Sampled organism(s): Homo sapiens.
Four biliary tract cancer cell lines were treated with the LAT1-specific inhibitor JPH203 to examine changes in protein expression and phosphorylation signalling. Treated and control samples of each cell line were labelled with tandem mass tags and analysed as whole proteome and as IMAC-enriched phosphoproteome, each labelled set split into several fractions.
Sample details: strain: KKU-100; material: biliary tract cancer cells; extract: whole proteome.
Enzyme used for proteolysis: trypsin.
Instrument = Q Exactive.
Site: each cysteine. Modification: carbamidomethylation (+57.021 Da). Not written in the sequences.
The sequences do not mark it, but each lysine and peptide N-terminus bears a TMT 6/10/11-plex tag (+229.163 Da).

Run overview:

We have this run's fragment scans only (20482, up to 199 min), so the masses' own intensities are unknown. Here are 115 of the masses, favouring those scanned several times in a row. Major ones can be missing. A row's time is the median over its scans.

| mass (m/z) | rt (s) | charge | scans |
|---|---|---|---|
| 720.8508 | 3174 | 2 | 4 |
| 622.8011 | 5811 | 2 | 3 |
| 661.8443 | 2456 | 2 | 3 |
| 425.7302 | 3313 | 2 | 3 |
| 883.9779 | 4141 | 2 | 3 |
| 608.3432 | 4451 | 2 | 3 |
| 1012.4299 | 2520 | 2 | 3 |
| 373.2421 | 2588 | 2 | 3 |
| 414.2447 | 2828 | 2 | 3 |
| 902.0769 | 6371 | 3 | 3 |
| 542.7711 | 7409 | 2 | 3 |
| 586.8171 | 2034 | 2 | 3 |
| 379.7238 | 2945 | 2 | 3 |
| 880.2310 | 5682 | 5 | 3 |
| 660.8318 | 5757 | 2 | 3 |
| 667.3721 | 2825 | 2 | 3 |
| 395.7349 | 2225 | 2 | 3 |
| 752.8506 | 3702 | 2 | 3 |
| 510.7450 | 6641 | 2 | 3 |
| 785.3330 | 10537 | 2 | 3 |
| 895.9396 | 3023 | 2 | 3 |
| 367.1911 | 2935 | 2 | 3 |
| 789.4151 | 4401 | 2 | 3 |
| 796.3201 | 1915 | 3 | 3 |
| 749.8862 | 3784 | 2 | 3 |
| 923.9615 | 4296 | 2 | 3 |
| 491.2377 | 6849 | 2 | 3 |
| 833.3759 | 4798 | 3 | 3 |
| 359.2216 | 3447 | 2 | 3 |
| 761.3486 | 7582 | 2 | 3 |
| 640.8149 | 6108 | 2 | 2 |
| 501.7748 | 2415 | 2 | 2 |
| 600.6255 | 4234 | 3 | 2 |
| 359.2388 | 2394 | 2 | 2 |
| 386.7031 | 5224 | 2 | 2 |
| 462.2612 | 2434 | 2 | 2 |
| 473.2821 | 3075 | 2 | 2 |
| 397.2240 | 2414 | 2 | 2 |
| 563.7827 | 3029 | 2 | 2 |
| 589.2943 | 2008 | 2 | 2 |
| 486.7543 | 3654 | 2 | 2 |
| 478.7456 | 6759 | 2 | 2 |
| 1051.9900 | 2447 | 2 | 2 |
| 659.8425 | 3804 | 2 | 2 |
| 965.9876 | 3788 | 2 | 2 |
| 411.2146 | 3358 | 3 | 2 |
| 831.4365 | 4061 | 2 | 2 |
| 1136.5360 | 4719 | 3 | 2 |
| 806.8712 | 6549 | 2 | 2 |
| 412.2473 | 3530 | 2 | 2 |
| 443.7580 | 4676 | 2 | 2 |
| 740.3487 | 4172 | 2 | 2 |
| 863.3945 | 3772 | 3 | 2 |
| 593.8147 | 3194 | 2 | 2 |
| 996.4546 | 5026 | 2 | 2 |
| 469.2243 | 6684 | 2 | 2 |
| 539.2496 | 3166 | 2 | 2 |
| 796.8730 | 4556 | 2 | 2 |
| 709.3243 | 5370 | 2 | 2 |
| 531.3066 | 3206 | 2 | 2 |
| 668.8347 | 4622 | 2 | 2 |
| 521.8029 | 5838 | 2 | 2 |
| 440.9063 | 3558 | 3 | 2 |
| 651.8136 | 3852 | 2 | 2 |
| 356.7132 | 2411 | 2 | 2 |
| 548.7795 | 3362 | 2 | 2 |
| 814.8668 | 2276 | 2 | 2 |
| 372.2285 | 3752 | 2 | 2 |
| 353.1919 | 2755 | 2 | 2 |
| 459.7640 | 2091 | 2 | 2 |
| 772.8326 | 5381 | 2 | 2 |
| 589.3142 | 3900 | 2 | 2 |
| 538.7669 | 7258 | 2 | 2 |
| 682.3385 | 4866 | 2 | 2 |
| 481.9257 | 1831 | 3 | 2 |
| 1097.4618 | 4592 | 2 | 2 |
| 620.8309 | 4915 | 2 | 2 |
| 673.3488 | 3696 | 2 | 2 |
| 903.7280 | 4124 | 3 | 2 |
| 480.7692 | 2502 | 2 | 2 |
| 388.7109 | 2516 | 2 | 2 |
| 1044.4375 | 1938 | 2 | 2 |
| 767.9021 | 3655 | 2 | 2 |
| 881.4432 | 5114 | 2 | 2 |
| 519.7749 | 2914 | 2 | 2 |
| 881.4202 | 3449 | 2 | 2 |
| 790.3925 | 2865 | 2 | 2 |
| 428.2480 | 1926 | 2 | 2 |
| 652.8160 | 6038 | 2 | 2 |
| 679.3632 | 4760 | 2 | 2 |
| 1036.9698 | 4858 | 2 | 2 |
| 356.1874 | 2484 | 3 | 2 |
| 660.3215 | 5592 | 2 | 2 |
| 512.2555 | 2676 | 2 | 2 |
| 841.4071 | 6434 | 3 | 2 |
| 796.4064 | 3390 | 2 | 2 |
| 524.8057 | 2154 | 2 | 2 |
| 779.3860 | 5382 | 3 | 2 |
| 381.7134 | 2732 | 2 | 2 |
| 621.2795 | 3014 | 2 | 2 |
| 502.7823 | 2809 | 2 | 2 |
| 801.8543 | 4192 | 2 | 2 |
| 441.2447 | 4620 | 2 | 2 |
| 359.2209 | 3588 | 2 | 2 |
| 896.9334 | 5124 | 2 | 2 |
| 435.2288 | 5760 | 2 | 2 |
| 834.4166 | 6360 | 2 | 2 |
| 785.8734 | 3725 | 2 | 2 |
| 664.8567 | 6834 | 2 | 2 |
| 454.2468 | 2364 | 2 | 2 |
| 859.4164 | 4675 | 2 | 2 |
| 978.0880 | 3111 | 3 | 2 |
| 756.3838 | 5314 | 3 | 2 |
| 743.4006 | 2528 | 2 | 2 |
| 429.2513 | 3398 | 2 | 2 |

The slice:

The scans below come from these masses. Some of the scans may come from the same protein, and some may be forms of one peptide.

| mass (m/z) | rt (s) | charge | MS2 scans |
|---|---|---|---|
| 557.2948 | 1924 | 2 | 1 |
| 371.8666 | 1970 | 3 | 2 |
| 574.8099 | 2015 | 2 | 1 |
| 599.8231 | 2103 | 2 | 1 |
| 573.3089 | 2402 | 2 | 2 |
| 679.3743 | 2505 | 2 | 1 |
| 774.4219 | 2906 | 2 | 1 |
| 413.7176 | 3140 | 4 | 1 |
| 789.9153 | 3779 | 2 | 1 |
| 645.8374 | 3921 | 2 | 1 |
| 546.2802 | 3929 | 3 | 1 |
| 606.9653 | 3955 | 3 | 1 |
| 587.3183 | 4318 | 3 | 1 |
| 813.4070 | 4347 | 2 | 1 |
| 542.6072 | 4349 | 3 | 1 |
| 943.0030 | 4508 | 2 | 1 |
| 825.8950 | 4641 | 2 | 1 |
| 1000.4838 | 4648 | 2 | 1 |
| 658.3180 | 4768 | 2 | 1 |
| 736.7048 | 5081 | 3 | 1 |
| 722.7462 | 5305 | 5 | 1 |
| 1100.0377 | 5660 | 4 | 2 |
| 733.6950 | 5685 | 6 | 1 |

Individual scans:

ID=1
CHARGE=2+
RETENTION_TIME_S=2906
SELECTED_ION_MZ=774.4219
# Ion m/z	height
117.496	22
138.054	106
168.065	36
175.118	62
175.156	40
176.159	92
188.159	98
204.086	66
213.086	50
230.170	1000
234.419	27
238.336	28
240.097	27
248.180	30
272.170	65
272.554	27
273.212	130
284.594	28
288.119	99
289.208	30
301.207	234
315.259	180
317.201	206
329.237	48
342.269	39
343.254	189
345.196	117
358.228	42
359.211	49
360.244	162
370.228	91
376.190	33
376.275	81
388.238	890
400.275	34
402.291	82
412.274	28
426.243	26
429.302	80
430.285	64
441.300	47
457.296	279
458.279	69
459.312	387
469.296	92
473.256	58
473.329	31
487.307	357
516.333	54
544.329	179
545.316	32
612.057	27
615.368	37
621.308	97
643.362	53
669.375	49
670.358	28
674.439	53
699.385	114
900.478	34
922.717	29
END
Shortlist: unidentified

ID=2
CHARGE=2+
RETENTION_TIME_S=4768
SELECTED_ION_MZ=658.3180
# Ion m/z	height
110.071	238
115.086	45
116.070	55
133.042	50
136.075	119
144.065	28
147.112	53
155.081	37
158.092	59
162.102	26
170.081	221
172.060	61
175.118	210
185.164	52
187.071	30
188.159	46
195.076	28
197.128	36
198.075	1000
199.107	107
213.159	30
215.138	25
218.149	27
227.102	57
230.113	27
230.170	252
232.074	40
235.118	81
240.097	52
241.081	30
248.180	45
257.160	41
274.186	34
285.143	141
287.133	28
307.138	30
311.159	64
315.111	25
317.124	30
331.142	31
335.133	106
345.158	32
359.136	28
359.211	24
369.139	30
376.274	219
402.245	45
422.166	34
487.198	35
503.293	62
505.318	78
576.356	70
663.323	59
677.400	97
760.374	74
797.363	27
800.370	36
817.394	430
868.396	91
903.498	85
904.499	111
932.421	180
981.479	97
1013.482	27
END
Shortlist: unidentified

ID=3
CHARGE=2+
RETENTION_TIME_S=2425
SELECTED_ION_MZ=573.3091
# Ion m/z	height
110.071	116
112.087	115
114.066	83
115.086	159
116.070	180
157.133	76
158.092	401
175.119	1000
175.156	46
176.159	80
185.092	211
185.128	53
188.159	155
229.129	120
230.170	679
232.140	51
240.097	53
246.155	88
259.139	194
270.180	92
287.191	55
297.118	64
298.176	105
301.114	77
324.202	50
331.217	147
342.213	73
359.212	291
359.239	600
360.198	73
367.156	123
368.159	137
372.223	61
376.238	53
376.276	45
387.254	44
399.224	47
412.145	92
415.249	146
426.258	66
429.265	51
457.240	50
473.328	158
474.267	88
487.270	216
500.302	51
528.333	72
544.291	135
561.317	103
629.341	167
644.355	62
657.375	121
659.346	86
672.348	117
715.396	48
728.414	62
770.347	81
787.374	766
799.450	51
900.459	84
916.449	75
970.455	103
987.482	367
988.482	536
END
Shortlist:
1. GQLEEQGR: 85%
From: FYVE and coiled-coil domain-containing protein 1 (FYCO1, Q9BQS8)
Fragment ions: {"y1": 175.119, "whole tag": 230.170, "y1-NH3": 158.092, "b2": 415.249, "b4": 657.375, "R-NH3 immonium": 112.087, "y3": 360.198, "b3": 528.333, "b1": 287.191, "y2": 232.140, "a2": 387.254}

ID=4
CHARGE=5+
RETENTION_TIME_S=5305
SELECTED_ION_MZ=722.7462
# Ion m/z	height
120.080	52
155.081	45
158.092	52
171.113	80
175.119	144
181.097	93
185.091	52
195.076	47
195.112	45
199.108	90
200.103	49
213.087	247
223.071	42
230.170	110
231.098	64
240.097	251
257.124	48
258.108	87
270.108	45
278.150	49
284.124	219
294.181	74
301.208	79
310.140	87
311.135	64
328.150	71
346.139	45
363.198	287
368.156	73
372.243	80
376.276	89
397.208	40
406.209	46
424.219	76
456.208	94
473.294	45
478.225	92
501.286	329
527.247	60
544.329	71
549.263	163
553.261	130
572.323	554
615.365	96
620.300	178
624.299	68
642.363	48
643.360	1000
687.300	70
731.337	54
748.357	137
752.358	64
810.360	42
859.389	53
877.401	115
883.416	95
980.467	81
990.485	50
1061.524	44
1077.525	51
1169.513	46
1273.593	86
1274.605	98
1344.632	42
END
Shortlist:
1. AAEAAPPTQEAQGETEPTEQAPDALEQAADTSR: 99%
From: Cell cycle and apoptosis regulator protein 2 (CCAR2, Q8N163)
Fragment ions: {"b5": 643.360, "b4": 572.323, "b3": 501.286, "y3": 363.198, "internal QE-H2O": 240.097, "internal PD": 213.087, "internal APD": 284.124, "y6": 620.300, "y5": 549.263, "y1": 175.119, "y7": 748.357, "internal PPTQE": 553.261, "y8": 877.401, "whole tag": 230.170, "y12 isotope": 1274.605, "a5": 615.365, "internal PTQE": 456.208, "internal PT-H2O": 181.097, "y4": 478.225, "internal PT": 199.108, "internal QE": 258.108, "internal TEP-H2O": 310.140, "y12": 1273.593, "b2": 372.243, "internal PT-CO": 171.113, "b1": 301.208, "internal PPTQ": 424.219, "a4": 544.329, "internal TEP": 328.150, "internal PPTQEA": 624.299, "internal ET": 231.098, "internal PTQEA": 527.247, "y7-NH3": 731.337, "y8-H2O": 859.389, "internal PD-CO": 185.091, "y1-NH3": 158.092, "y9": 990.485, "internal AQ": 200.103, "internal AQG": 257.124, "a3": 473.294, "internal PP": 195.112, "y10": 1061.524, "y13": 1344.632, "internal PDAL": 397.208}

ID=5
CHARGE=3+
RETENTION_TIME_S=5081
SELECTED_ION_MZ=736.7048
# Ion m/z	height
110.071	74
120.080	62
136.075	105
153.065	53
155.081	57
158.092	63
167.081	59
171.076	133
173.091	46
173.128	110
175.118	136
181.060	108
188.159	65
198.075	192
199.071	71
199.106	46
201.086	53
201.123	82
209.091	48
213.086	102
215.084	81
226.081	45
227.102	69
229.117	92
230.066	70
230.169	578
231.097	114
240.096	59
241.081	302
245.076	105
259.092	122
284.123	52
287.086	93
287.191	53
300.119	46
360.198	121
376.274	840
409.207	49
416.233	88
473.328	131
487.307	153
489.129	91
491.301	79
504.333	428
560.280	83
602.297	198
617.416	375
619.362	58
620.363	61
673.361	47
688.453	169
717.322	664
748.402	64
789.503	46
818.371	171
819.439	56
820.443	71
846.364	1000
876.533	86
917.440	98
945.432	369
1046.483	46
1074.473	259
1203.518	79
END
Shortlist:
1. GEGEDEVEEESTALQK: 99%
From: Remodeling and spacing factor 1 (RSF1, Q96T23)
Fragment ions: {"b6": 846.364, "y1": 376.274, "b5": 717.322, "whole tag": 230.169, "y2": 504.333, "y3": 617.416, "b7": 945.432, "internal EE-H2O": 241.081, "b8": 1074.473, "b4": 602.297, "a6": 818.371, "y4": 688.453, "y2-NH3": 487.307, "internal EE": 259.092, "internal EE-CO": 231.097, "internal ED": 245.076, "a7": 917.440, "internal EV": 229.117, "b2": 416.233, "y6": 876.533, "internal EV-CO": 201.123, "b9": 1203.518, "internal TA-H2O": 155.081, "b1": 287.191, "a8": 1046.483, "y5": 789.503, "internal TA": 173.091}

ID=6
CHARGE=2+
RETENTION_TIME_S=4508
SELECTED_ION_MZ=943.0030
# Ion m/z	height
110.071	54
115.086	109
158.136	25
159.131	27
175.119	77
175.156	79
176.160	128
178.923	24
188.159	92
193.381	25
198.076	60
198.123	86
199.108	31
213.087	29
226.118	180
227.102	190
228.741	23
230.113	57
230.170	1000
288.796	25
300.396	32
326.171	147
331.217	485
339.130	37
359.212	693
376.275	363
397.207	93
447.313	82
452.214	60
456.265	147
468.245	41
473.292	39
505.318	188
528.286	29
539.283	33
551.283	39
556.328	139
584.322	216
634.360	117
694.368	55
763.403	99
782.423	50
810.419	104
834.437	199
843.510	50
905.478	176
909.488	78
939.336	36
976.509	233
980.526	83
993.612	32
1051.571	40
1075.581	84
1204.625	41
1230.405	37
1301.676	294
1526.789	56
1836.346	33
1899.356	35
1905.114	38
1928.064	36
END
Shortlist:
1. EPQPEVAAAEEEK: 99%
From: Monocarboxylate transporter 4 (SLC16A3, O15427)
Fragment ions: {"whole tag": 230.170, "b1": 359.212, "a1": 331.217, "y1": 376.275, "y10": 1301.676, "y7": 976.509, "b3": 584.322, "y5": 834.437, "internal PE": 227.102, "y2": 505.318, "internal PQ": 226.118, "y6": 905.478, "internal PEV": 326.171, "b2": 456.265, "a3": 556.328, "y3": 634.360, "b5": 810.419, "y4": 763.403, "internal PEVA": 397.207, "internal PQ-CO": 198.123, "y8": 1075.581, "b7": 980.526, "b6": 909.488, "internal PQPE": 452.214, "y12": 1526.789, "a5": 782.423, "internal PEVAA": 468.245, "y9": 1204.625, "internal PQPEV": 551.283, "internal PEVAAA": 539.283, "internal PE-CO": 199.108}

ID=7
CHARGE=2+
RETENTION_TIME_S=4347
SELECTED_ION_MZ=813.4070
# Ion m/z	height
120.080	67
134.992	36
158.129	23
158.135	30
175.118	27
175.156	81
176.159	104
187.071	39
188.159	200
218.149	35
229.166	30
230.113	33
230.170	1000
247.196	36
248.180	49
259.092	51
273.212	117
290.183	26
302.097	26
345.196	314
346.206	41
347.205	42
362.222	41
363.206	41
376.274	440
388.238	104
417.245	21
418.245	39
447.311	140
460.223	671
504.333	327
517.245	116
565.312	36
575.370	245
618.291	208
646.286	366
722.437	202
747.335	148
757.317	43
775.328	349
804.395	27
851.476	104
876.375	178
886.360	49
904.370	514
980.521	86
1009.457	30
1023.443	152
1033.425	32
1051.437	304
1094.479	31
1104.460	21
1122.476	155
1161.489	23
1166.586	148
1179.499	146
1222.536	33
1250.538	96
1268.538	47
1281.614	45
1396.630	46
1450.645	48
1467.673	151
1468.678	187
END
Shortlist:
1. DDGEEEFAGAK: 99%
From: Cell cycle and apoptosis regulator protein 2 (CCAR2, Q8N163)
Fragment ions: {"whole tag": 230.170, "b2": 460.223, "b6": 904.370, "y1": 376.274, "b4": 646.286, "b5": 775.328, "y3": 504.333, "b1": 345.196, "b7": 1051.437, "y4": 575.370, "a4": 618.291, "y5": 722.437, "a6": 876.375, "b8": 1122.476, "a7": 1023.443, "y9": 1166.586, "a5": 747.335, "b9": 1179.499, "y2": 447.311, "b3": 517.245, "y6": 851.476, "b10": 1250.538, "y7": 980.521, "F immonium": 120.080, "internal EE": 259.092, "b6-H2O": 886.360, "y10": 1281.614, "b5-H2O": 757.317, "internal GE": 187.071, "a10": 1222.536, "b7-H2O": 1033.425, "a8": 1094.479, "parent-H2O^2": 804.395, "internal DGE": 302.097, "b9-H2O": 1161.489, "b8-H2O": 1104.460}

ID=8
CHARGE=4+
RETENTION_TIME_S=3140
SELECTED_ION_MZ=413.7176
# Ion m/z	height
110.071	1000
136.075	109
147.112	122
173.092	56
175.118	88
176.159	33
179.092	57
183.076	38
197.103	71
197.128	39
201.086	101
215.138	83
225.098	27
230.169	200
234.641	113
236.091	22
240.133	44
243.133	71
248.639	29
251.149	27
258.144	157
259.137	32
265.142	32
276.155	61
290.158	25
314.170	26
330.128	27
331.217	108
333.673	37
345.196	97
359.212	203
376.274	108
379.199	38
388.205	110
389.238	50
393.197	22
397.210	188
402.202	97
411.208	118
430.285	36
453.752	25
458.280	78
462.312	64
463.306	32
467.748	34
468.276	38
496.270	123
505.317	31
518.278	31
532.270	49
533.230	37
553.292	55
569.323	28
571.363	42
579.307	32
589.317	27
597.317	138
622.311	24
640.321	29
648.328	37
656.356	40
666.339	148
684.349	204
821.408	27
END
Shortlist: none found

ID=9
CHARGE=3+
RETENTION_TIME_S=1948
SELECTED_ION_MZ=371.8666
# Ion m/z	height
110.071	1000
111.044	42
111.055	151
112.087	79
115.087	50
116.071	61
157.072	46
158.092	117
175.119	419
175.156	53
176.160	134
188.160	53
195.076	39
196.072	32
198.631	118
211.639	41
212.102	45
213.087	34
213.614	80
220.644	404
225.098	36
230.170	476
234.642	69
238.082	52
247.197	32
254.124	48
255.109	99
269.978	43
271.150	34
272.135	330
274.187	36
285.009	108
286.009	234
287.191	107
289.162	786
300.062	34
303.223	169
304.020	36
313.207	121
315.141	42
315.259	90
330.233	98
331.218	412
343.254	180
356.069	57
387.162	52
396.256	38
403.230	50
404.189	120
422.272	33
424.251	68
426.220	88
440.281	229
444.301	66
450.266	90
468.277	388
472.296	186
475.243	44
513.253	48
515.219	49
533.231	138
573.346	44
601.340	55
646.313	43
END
Shortlist:
1. LEESHNR: 99%
From: Cell cycle and apoptosis regulator protein 2 (CCAR2, Q8N163)
Fragment ions: {"H immonium": 110.071, "y2": 289.162, "whole tag": 230.170, "y1": 175.119, "y2-NH3": 272.135, "b2": 472.296, "b1": 343.254, "y1-NH3": 158.092, "a1": 315.259, "y3": 426.220, "y3^2": 213.614, "R-NH3 immonium": 112.087, "a2": 444.301, "b3": 601.340, "y4": 513.253, "a3": 573.346, "internal SH": 225.098, "y2-H2O": 271.150}

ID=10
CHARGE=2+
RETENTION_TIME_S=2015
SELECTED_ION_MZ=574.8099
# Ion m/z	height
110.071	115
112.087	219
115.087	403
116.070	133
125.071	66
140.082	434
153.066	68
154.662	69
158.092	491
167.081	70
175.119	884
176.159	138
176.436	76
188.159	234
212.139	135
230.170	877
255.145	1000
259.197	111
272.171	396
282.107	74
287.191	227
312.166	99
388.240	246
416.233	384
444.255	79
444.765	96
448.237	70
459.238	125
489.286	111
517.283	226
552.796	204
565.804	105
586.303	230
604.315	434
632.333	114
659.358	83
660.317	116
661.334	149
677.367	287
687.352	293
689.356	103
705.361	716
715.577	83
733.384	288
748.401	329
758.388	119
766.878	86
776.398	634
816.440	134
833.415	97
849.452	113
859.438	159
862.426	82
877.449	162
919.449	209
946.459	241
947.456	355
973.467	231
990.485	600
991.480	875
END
Shortlist:
1. GETSTATPR: 99%
From: Axin-1 (AXIN1, O15169)
Fragment ions: {"y2-NH3": 255.145, "y1": 175.119, "whole tag": 230.170, "b5": 705.361, "b6": 776.398, "y1-NH3": 158.092, "b4": 604.315, "y2": 272.171, "b2": 416.233, "a6": 748.401, "b5-H2O": 687.352, "y7": 733.384, "a5": 677.367, "a2": 388.240, "b4-H2O": 586.303, "b1": 287.191, "b3": 517.283, "R-NH3 immonium": 112.087, "b7": 877.449, "b7-H2O": 859.438, "b6-H2O": 758.388, "y6": 632.333, "a7": 849.452, "a1": 259.197, "a3": 489.286, "parent-H2O^2": 565.804, "y8": 862.426, "y4": 444.255}

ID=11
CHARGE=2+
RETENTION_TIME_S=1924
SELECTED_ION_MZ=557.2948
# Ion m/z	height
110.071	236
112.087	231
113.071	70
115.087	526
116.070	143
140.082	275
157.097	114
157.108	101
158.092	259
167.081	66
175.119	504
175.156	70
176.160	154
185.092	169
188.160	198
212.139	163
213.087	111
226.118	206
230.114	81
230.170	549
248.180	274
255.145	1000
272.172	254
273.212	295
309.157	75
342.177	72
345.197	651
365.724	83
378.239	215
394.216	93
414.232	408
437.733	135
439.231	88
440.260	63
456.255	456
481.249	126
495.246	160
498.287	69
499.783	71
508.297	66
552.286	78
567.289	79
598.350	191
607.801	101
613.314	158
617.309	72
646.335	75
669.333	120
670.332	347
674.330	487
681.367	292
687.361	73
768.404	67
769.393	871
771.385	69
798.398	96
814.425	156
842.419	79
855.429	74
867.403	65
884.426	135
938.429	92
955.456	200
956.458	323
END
Shortlist:
1. N[+0.9840]SQGGPAPR: 99%
From: Trinucleotide repeat-containing gene 6B protein (TNRC6B, Q9UPQ9)
Fragment ions: {"y2-NH3": 255.145, "y8": 769.393, "b1": 345.197, "whole tag": 230.170, "y1": 175.119, "b5": 674.330, "y1-NH3": 158.092, "y2": 272.172, "R-NH3 immonium": 112.087, "internal GPA": 226.118, "a7": 814.425, "y1-H2O": 157.108, "b7": 842.419, "a5": 646.335, "b4": 617.309, "b6": 771.385, "y4": 440.260}

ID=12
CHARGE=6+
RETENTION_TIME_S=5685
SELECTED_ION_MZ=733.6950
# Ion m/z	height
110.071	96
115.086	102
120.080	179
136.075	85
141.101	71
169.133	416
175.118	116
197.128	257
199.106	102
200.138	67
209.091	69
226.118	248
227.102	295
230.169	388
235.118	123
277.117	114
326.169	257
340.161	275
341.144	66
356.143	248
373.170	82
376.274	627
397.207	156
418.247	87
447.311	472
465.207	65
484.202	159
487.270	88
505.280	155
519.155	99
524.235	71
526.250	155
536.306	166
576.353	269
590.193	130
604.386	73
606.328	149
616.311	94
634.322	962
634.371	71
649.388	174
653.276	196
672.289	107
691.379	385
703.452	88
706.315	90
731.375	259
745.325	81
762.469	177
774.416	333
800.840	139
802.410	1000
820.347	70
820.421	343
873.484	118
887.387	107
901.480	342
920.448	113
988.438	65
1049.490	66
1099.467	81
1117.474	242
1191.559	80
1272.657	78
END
Shortlist:
1. STSEPAVPPEEAEPHTEPEEQVPVEAEPQNIEDEAK: 90%
From: Aspartyl/asparaginyl beta-hydroxylase (ASPH, Q12797)
Fragment ions: {"b6": 802.410, "b4": 634.322, "y1": 376.274, "y2": 447.311, "internal VP-CO": 169.133, "whole tag": 230.169, "y4": 691.379, "y5": 820.421, "b7": 901.480, "a6": 774.416, "internal EP": 227.102, "internal PQN": 340.161, "y3": 576.353, "b5": 731.375, "internal VP": 197.128, "internal PVE": 326.169, "internal PQ": 226.118, "internal PEE": 356.143, "internal PPEEAE": 653.276, "internal PEEQ": 484.202, "internal EPAV": 397.207, "internal PVEAE": 526.250, "b3": 505.280, "a4": 606.328, "internal PH": 235.118, "a7": 873.484, "internal EP-CO": 199.106, "H immonium": 110.071, "b4-H2O": 616.311, "b3-H2O": 487.270, "b2": 418.247, "y9": 1272.657, "internal PPEEA": 524.235, "internal EP-H2O": 209.091, "internal EPHT": 465.207}

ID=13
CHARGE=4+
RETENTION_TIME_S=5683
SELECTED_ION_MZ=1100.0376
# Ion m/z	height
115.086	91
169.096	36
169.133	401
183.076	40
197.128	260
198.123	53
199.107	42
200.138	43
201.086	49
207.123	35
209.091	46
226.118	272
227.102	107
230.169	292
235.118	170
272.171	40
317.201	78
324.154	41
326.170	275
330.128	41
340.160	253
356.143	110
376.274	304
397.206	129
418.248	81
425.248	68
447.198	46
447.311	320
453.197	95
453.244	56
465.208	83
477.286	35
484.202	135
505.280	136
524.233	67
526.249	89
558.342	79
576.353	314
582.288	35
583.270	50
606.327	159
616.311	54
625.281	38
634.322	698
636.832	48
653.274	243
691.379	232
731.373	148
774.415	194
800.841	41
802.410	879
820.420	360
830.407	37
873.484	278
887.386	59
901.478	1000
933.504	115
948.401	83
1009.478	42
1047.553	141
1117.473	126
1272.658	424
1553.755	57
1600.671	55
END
The same neutral mass as scan 12, at another charge and at about the same time. Recurring here: scan 12's b6, b7, y1, y2, y3, y4, y5 and y9.
Shortlist:
1. STSEPAVPPEEAEPHTEPEEQVPVEAEPQNIEDEAK: 90%
From: Aspartyl/asparaginyl beta-hydroxylase (ASPH, Q12797)
Fragment ions: {"b7": 901.478, "b6": 802.410, "b4": 634.322, "y9": 1272.658, "internal VP-CO": 169.133, "y5": 820.420, "y2": 447.311, "y3": 576.353, "y1": 376.274, "whole tag": 230.169, "a7": 873.484, "internal PVE": 326.170, "internal PQ": 226.118, "internal VP": 197.128, "internal PQN": 340.160, "internal PPEEAE": 653.274, "y4": 691.379, "a6": 774.415, "internal PH": 235.118, "a4": 606.327, "b5": 731.373, "y7": 1047.553, "b3": 505.280, "internal PEEQ": 484.202, "internal EPAV": 397.206, "y6": 933.504, "internal PEE": 356.143, "internal EP": 227.102, "internal PPEE": 453.197, "internal PVEAE": 526.249, "internal EPHT": 465.208, "b2": 418.248, "y3-H2O": 558.342, "b1": 317.201, "internal PPEEA": 524.233, "b13": 1553.755, "internal PQNI": 453.244, "b4-H2O": 616.311, "internal PQ-CO": 198.123, "internal PEEQV": 583.270, "internal EA": 201.086, "y9^2": 636.832, "internal EP-H2O": 209.091, "b17^2": 1009.478, "internal EP-CO": 199.107, "internal PPE": 324.154, "internal EEA": 330.128, "internal EA-H2O": 183.076, "internal PA": 169.096, "internal PQNIE": 582.288, "a3": 477.286, "internal PH-CO": 207.123}

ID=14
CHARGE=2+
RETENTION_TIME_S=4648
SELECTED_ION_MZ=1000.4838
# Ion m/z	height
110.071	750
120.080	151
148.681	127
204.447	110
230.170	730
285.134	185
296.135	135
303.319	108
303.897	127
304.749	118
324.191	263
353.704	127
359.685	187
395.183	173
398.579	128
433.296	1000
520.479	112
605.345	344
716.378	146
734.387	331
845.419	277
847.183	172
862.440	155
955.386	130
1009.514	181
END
Shortlist: unidentified

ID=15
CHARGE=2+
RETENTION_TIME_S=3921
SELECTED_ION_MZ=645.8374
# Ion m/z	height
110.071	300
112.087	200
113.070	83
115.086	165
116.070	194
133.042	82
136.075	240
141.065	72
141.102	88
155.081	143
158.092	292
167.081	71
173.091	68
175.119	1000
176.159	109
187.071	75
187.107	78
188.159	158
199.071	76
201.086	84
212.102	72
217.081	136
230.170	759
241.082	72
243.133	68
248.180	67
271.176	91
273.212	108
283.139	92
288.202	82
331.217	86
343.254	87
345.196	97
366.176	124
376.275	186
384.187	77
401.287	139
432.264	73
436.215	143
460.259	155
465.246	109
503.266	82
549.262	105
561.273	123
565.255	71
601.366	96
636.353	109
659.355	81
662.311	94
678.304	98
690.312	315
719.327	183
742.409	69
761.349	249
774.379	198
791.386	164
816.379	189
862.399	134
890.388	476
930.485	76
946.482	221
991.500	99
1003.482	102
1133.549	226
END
Shortlist:
1. DSEEAEIIR: 90%
From: Poly [ADP-ribose] polymerase 1 (PARP1, P09874)
Fragment ions: {"y1": 175.119, "whole tag": 230.170, "b6": 890.388, "b4": 690.312, "y1-NH3": 158.092, "b5": 761.349, "y8": 946.482, "R-NH3 immonium": 112.087, "y3": 401.287, "a6": 862.399, "b3": 561.273, "b7": 1003.482, "b1": 345.196, "y5": 601.366, "y2-NH3": 271.176, "y2": 288.202}

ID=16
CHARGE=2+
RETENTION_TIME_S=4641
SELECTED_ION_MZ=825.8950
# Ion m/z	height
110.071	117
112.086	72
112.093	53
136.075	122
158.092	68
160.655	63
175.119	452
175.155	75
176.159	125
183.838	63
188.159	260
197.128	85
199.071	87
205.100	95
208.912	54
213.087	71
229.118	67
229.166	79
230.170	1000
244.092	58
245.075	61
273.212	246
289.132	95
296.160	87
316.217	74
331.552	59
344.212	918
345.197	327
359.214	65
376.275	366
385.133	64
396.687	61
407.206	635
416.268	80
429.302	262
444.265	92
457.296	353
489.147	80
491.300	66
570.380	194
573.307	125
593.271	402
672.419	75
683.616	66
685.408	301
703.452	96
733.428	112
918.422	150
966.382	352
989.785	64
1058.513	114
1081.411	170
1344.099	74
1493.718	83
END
Shortlist:
1. NIIN[+0.9840]EEDADTMR: 99%
From: Remodeling and spacing factor 1 (RSF1, Q96T23)
Fragment ions: {"whole tag": 230.170, "b1": 344.212, "y3": 407.206, "y1": 175.119, "y5": 593.271, "b2": 457.296, "y8": 966.382, "b4": 685.408, "a2": 429.302, "b3": 570.380, "y9": 1081.411, "b7": 1058.513, "y2-NH3": 289.132, "internal N[+0.9840]EED": 489.147, "a1": 316.217, "R-NH3 immonium": 112.086, "y1-NH3": 158.092, "internal IN[+0.9840]": 229.118, "internal N[+0.9840]E": 245.075}

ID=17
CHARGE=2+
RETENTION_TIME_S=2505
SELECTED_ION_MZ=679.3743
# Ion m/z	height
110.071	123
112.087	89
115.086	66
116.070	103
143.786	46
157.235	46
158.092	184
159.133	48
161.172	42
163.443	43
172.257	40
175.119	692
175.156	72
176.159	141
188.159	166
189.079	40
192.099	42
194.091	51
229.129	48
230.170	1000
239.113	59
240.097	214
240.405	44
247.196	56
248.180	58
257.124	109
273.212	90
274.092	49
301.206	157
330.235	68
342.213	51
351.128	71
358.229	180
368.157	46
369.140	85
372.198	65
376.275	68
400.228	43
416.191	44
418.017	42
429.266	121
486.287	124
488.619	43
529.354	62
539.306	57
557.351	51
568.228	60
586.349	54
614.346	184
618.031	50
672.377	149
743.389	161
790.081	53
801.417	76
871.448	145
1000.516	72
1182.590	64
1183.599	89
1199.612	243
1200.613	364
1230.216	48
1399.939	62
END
Shortlist:
1. QQQEQQLAR: 99%
From: Trinucleotide repeat-containing gene 6B protein (TNRC6B, Q9UPQ9)
Fragment ions: {"whole tag": 230.170, "y1": 175.119, "b3": 614.346, "y1-NH3": 158.092, "b1": 358.229, "b4": 743.389, "b5": 871.448, "b2": 486.287, "R-NH3 immonium": 112.087, "y8": 1000.516, "a1": 330.235, "a3": 586.349, "y3-NH3": 342.213, "y2-NH3": 229.129}

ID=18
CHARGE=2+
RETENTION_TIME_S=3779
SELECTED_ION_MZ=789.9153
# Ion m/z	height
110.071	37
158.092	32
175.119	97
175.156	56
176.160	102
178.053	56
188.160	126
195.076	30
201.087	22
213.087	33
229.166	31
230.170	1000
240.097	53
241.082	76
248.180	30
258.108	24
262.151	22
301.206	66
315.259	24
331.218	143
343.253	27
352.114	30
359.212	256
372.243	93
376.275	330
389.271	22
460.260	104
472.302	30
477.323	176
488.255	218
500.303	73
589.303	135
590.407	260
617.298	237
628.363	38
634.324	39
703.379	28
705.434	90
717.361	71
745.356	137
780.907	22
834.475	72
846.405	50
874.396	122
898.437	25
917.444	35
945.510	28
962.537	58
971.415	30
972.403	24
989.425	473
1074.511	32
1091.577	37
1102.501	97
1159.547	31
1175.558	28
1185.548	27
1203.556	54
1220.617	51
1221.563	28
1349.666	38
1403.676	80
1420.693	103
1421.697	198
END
Shortlist:
1. EEEQEDLTK: 99%
From: SWI/SNF complex subunit SMARCC2 (SMARCC2, Q8TAQ2)
Fragment ions: {"whole tag": 230.170, "b6": 989.425, "y1": 376.275, "y3": 590.407, "b1": 359.212, "b3": 617.298, "b2": 488.255, "y2": 477.323, "a1": 331.218, "b4": 745.356, "a3": 589.303, "b5": 874.396, "a2": 460.260, "b7": 1102.501, "y4": 705.434, "y5": 834.475, "a4": 717.361, "y6": 962.537, "b8": 1203.556, "internal EQ-H2O": 240.097, "y8": 1220.617, "a5": 846.405, "y7": 1091.577, "a7": 1074.511, "b6-H2O": 971.415, "y6-NH3": 945.510, "a8": 1175.558, "b8-H2O": 1185.548, "internal EQ": 258.108, "b6-NH3": 972.403, "parent-H2O^2": 780.907}

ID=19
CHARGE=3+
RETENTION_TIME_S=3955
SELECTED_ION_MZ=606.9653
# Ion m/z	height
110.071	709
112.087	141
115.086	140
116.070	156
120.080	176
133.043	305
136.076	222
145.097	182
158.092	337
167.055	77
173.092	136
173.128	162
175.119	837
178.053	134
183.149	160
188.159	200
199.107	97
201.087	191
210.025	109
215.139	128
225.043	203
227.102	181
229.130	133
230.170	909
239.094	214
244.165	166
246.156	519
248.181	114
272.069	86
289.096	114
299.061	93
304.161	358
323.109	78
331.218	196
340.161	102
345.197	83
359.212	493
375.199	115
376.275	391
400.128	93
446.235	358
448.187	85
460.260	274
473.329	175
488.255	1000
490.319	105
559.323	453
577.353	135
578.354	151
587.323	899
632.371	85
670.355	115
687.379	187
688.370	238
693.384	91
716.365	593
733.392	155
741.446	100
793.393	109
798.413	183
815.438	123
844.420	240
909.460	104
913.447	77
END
Shortlist:
1. EEVEQCQQLAEAR: 99%
From: FYVE and coiled-coil domain-containing protein 1 (FYCO1, Q9BQS8)
Fragment ions: {"b2": 488.255, "whole tag": 230.170, "b3": 587.323, "y1": 175.119, "b4": 716.365, "y2": 246.156, "b1": 359.212, "y5": 559.323, "y4": 446.235, "y1-NH3": 158.092, "C(cam) immonium": 133.043, "a2": 460.260, "b5": 844.420, "a4": 688.370, "a1": 331.218, "internal AE": 201.087, "y6": 687.379, "y7-NH3": 798.413, "R-NH3 immonium": 112.087, "internal AE-CO": 173.092, "y2-NH3": 229.130, "y7": 815.438, "y3": 375.199, "y6-NH3": 670.355, "internal QC": 289.096}

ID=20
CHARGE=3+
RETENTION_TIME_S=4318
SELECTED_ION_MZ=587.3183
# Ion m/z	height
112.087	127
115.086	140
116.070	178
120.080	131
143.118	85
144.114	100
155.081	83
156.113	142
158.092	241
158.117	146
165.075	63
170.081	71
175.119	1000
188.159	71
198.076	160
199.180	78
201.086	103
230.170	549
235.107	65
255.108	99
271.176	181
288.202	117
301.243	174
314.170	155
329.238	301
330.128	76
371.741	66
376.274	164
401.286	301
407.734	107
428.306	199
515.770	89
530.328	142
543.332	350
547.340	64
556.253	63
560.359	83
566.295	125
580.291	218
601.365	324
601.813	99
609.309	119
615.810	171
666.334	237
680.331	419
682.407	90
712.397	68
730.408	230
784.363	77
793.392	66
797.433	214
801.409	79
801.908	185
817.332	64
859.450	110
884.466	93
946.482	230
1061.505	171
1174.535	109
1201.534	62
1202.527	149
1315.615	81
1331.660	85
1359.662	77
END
Compared with scan 15, this peptide measures about 469.27 Da heavier. Recurring here: scan 15's y1, y2, y3, y5 and y8. Moved by the same mass: that scan's b6 to 1359.662 (b10 here).
Shortlist:
1. VVDRDSEEAEIIR: 99%
From: Poly [ADP-ribose] polymerase 1 (PARP1, P09874)
Fragment ions: {"y1": 175.119, "whole tag": 230.170, "b10^2": 680.331, "b3": 543.332, "y5": 601.365, "b1": 329.238, "y3": 401.286, "y1-NH3": 158.092, "y6": 730.408, "y8": 946.482, "b8^2": 580.291, "b5-NH3": 797.433, "b2": 428.306, "y2-NH3": 271.176, "a1": 301.243, "y9": 1061.505, "b9^2": 615.810, "internal AEI": 314.170, "y4": 530.328, "R-NH3 immonium": 112.087, "y10^2": 609.309, "y2": 288.202, "y7": 859.450, "b5^2": 407.734, "internal EA": 201.086, "b6-NH3": 884.466, "b4-NH3": 682.407, "b7^2": 515.770, "a10": 1331.660, "y11-NH3": 1315.615, "b10": 1359.662, "internal EEA": 330.128, "y6-H2O": 712.397}

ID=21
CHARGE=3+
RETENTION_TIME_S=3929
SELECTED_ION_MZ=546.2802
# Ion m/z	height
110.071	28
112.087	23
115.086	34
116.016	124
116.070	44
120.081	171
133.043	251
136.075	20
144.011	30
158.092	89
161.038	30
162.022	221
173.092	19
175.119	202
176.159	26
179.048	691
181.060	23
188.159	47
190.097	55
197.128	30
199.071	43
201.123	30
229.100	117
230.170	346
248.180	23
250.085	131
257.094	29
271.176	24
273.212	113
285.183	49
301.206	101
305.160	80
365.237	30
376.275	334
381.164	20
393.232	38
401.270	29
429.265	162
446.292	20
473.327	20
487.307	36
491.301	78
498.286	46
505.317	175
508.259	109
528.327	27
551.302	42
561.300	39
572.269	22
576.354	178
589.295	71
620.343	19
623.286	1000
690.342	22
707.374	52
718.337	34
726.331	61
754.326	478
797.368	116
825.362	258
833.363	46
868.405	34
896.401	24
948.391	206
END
Shortlist:
1. AQCEDDLAEK: 99%
From: Aspartyl/asparaginyl beta-hydroxylase (ASPH, Q12797)
Fragment ions: {"whole tag": 230.170, "y1": 376.275, "C(cam) immonium": 133.043, "b6": 948.391, "y3": 576.354, "y2": 505.317, "b2": 429.265, "a1": 273.212, "b1": 301.206, "b3": 589.295, "b5": 833.363, "a3": 561.300, "y2-H2O": 487.307, "b4": 718.337, "a2": 401.270, "a4": 690.342, "b3-NH3": 572.269}

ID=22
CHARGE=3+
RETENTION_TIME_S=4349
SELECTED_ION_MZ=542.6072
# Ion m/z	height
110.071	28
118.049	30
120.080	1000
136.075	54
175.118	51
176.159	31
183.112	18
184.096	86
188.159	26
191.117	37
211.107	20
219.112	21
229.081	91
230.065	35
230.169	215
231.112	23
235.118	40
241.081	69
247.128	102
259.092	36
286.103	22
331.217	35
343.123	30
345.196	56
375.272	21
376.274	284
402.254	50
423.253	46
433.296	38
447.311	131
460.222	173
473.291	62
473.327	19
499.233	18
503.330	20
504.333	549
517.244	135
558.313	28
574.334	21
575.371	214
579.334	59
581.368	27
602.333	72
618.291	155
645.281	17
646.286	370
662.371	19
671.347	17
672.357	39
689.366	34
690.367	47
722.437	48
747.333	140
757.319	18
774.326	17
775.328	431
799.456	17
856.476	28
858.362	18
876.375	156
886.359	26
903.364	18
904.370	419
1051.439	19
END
The same neutral mass as scan 7, in a different charge state and at about the same time. Shared peaks include that scan's b5, b6, b7, y1, y2, y3, y4 and y5.
Shortlist:
1. DDGEEEFAGAK: 99%
From: Cell cycle and apoptosis regulator protein 2 (CCAR2, Q8N163)
Fragment ions: {"F immonium": 120.080, "y3": 504.333, "b5": 775.328, "b6": 904.370, "b4": 646.286, "y1": 376.274, "whole tag": 230.169, "y4": 575.371, "b2": 460.222, "a6": 876.375, "a4": 618.291, "a5": 747.333, "b3": 517.244, "y2": 447.311, "internal EE-H2O": 241.081, "b1": 345.196, "y5": 722.437, "internal FA-CO": 191.117, "internal EE": 259.092, "b6-H2O": 886.359, "internal FA": 219.112, "b7": 1051.439, "b5-H2O": 757.319, "b3-H2O": 499.233}

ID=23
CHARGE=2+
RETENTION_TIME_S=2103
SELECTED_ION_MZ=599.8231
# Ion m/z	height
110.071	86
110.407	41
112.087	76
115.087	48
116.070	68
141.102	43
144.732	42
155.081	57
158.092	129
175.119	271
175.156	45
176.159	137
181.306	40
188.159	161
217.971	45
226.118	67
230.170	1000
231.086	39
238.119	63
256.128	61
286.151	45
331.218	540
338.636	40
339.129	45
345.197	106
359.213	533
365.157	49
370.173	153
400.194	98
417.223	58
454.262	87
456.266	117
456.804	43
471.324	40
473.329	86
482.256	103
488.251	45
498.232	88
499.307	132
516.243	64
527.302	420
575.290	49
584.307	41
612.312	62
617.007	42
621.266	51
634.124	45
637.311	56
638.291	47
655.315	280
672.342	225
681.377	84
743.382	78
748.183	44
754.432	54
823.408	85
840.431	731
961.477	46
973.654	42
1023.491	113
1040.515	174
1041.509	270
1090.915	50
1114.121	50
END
Shortlist:
1. EPAPGTNQR: 99%
From: COP9 signalosome complex subunit 7a (COPS7A, Q9UBW8)
Fragment ions: {"whole tag": 230.170, "y8": 840.431, "a1": 331.218, "b1": 359.213, "b3": 527.302, "y6-NH3": 655.315, "y1": 175.119, "y6": 672.342, "internal PGTN": 370.173, "a3": 499.307, "y1-NH3": 158.092, "b2": 456.266, "y3-NH3": 400.194, "internal PGTNQ": 498.232, "y8-NH3": 823.408, "b5": 681.377, "y7": 743.382, "R-NH3 immonium": 112.087, "internal APG": 226.118, "internal PGT-H2O": 238.119, "internal PGT": 256.128, "y3": 417.223, "internal PG": 155.081, "y5": 575.290, "y2-NH3": 286.151}

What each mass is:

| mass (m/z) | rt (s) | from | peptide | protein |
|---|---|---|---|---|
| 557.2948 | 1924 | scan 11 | N[+0.9840]SQGGPAPR | TNRC6B |
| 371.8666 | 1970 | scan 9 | LEESHNR | CCAR2 |
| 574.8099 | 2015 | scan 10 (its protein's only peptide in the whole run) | GETSTATPR | AXIN1 (rests on one peptide) |
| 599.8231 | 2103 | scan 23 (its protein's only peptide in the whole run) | EPAPGTNQR | COPS7A (rests on one peptide) |
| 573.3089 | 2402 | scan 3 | GQLEEQGR | FYCO1 |
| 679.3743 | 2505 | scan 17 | QQQEQQLAR | TNRC6B |
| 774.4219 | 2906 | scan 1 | no label | - |
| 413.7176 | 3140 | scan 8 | no label | - |
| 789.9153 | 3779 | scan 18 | EEEQEDLTK | SMARCC2 |
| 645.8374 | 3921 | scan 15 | DSEEAEIIR | PARP1 |
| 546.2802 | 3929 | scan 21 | AQCEDDLAEK | ASPH |
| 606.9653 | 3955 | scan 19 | EEVEQCQQLAEAR | FYCO1 |
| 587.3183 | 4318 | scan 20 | VVDRDSEEAEIIR | PARP1 |
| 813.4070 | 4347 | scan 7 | DDGEEEFAGAK | CCAR2 |
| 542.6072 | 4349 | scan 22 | DDGEEEFAGAK | CCAR2 |
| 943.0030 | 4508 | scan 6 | EPQPEVAAAEEEK | SLC16A3 |
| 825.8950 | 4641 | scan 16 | NIIN[+0.9840]EEDADTMR | RSF1 |
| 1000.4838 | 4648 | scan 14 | no label | - |
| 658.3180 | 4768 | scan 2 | no label | - |
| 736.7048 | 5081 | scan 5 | GEGEDEVEEESTALQK | RSF1 |
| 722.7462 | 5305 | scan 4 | AAEAAPPTQEAQGETEPTEQAPDALEQAADTSR | CCAR2 |
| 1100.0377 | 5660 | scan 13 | STSEPAVPPEEAEPHTEPEEQVPVEAEPQNIEDEAK | ASPH |
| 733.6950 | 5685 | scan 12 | STSEPAVPPEEAEPHTEPEEQVPVEAEPQNIEDEAK | ASPH |

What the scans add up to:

- Scans 3 and 19: 2 peptides of FYVE and coiled-coil domain-containing protein 1 (FYCO1, Q9BQS8). These scans cover residues 714-726 and 1030-1037 of its 1478 residues.
- Scans 4, 7, 9 and 22: 3 peptides of Cell cycle and apoptosis regulator protein 2 (CCAR2, Q8N163). These scans cover residues 447-479, 657-667 and 840-846 of its 923 residues.
- Scans 5 and 16: 2 peptides of Remodeling and spacing factor 1 (RSF1, Q96T23). These scans cover residues 139-150 and 801-816 of its 1441 residues.
- Scans 11 and 17: 2 peptides of Trinucleotide repeat-containing gene 6B protein (TNRC6B, Q9UPQ9). These scans cover residues 913-921 and 1307-1315 of its 1833 residues.
- Scans 12, 13 and 21: 2 peptides of Aspartyl/asparaginyl beta-hydroxylase (ASPH, Q12797). These scans cover residues 113-148 and 382-391 of its 758 residues.
- Scans 15 and 20: 2 peptides of Poly [ADP-ribose] polymerase 1 (PARP1, P09874). These scans cover residues 803-815 of its 1014 residues.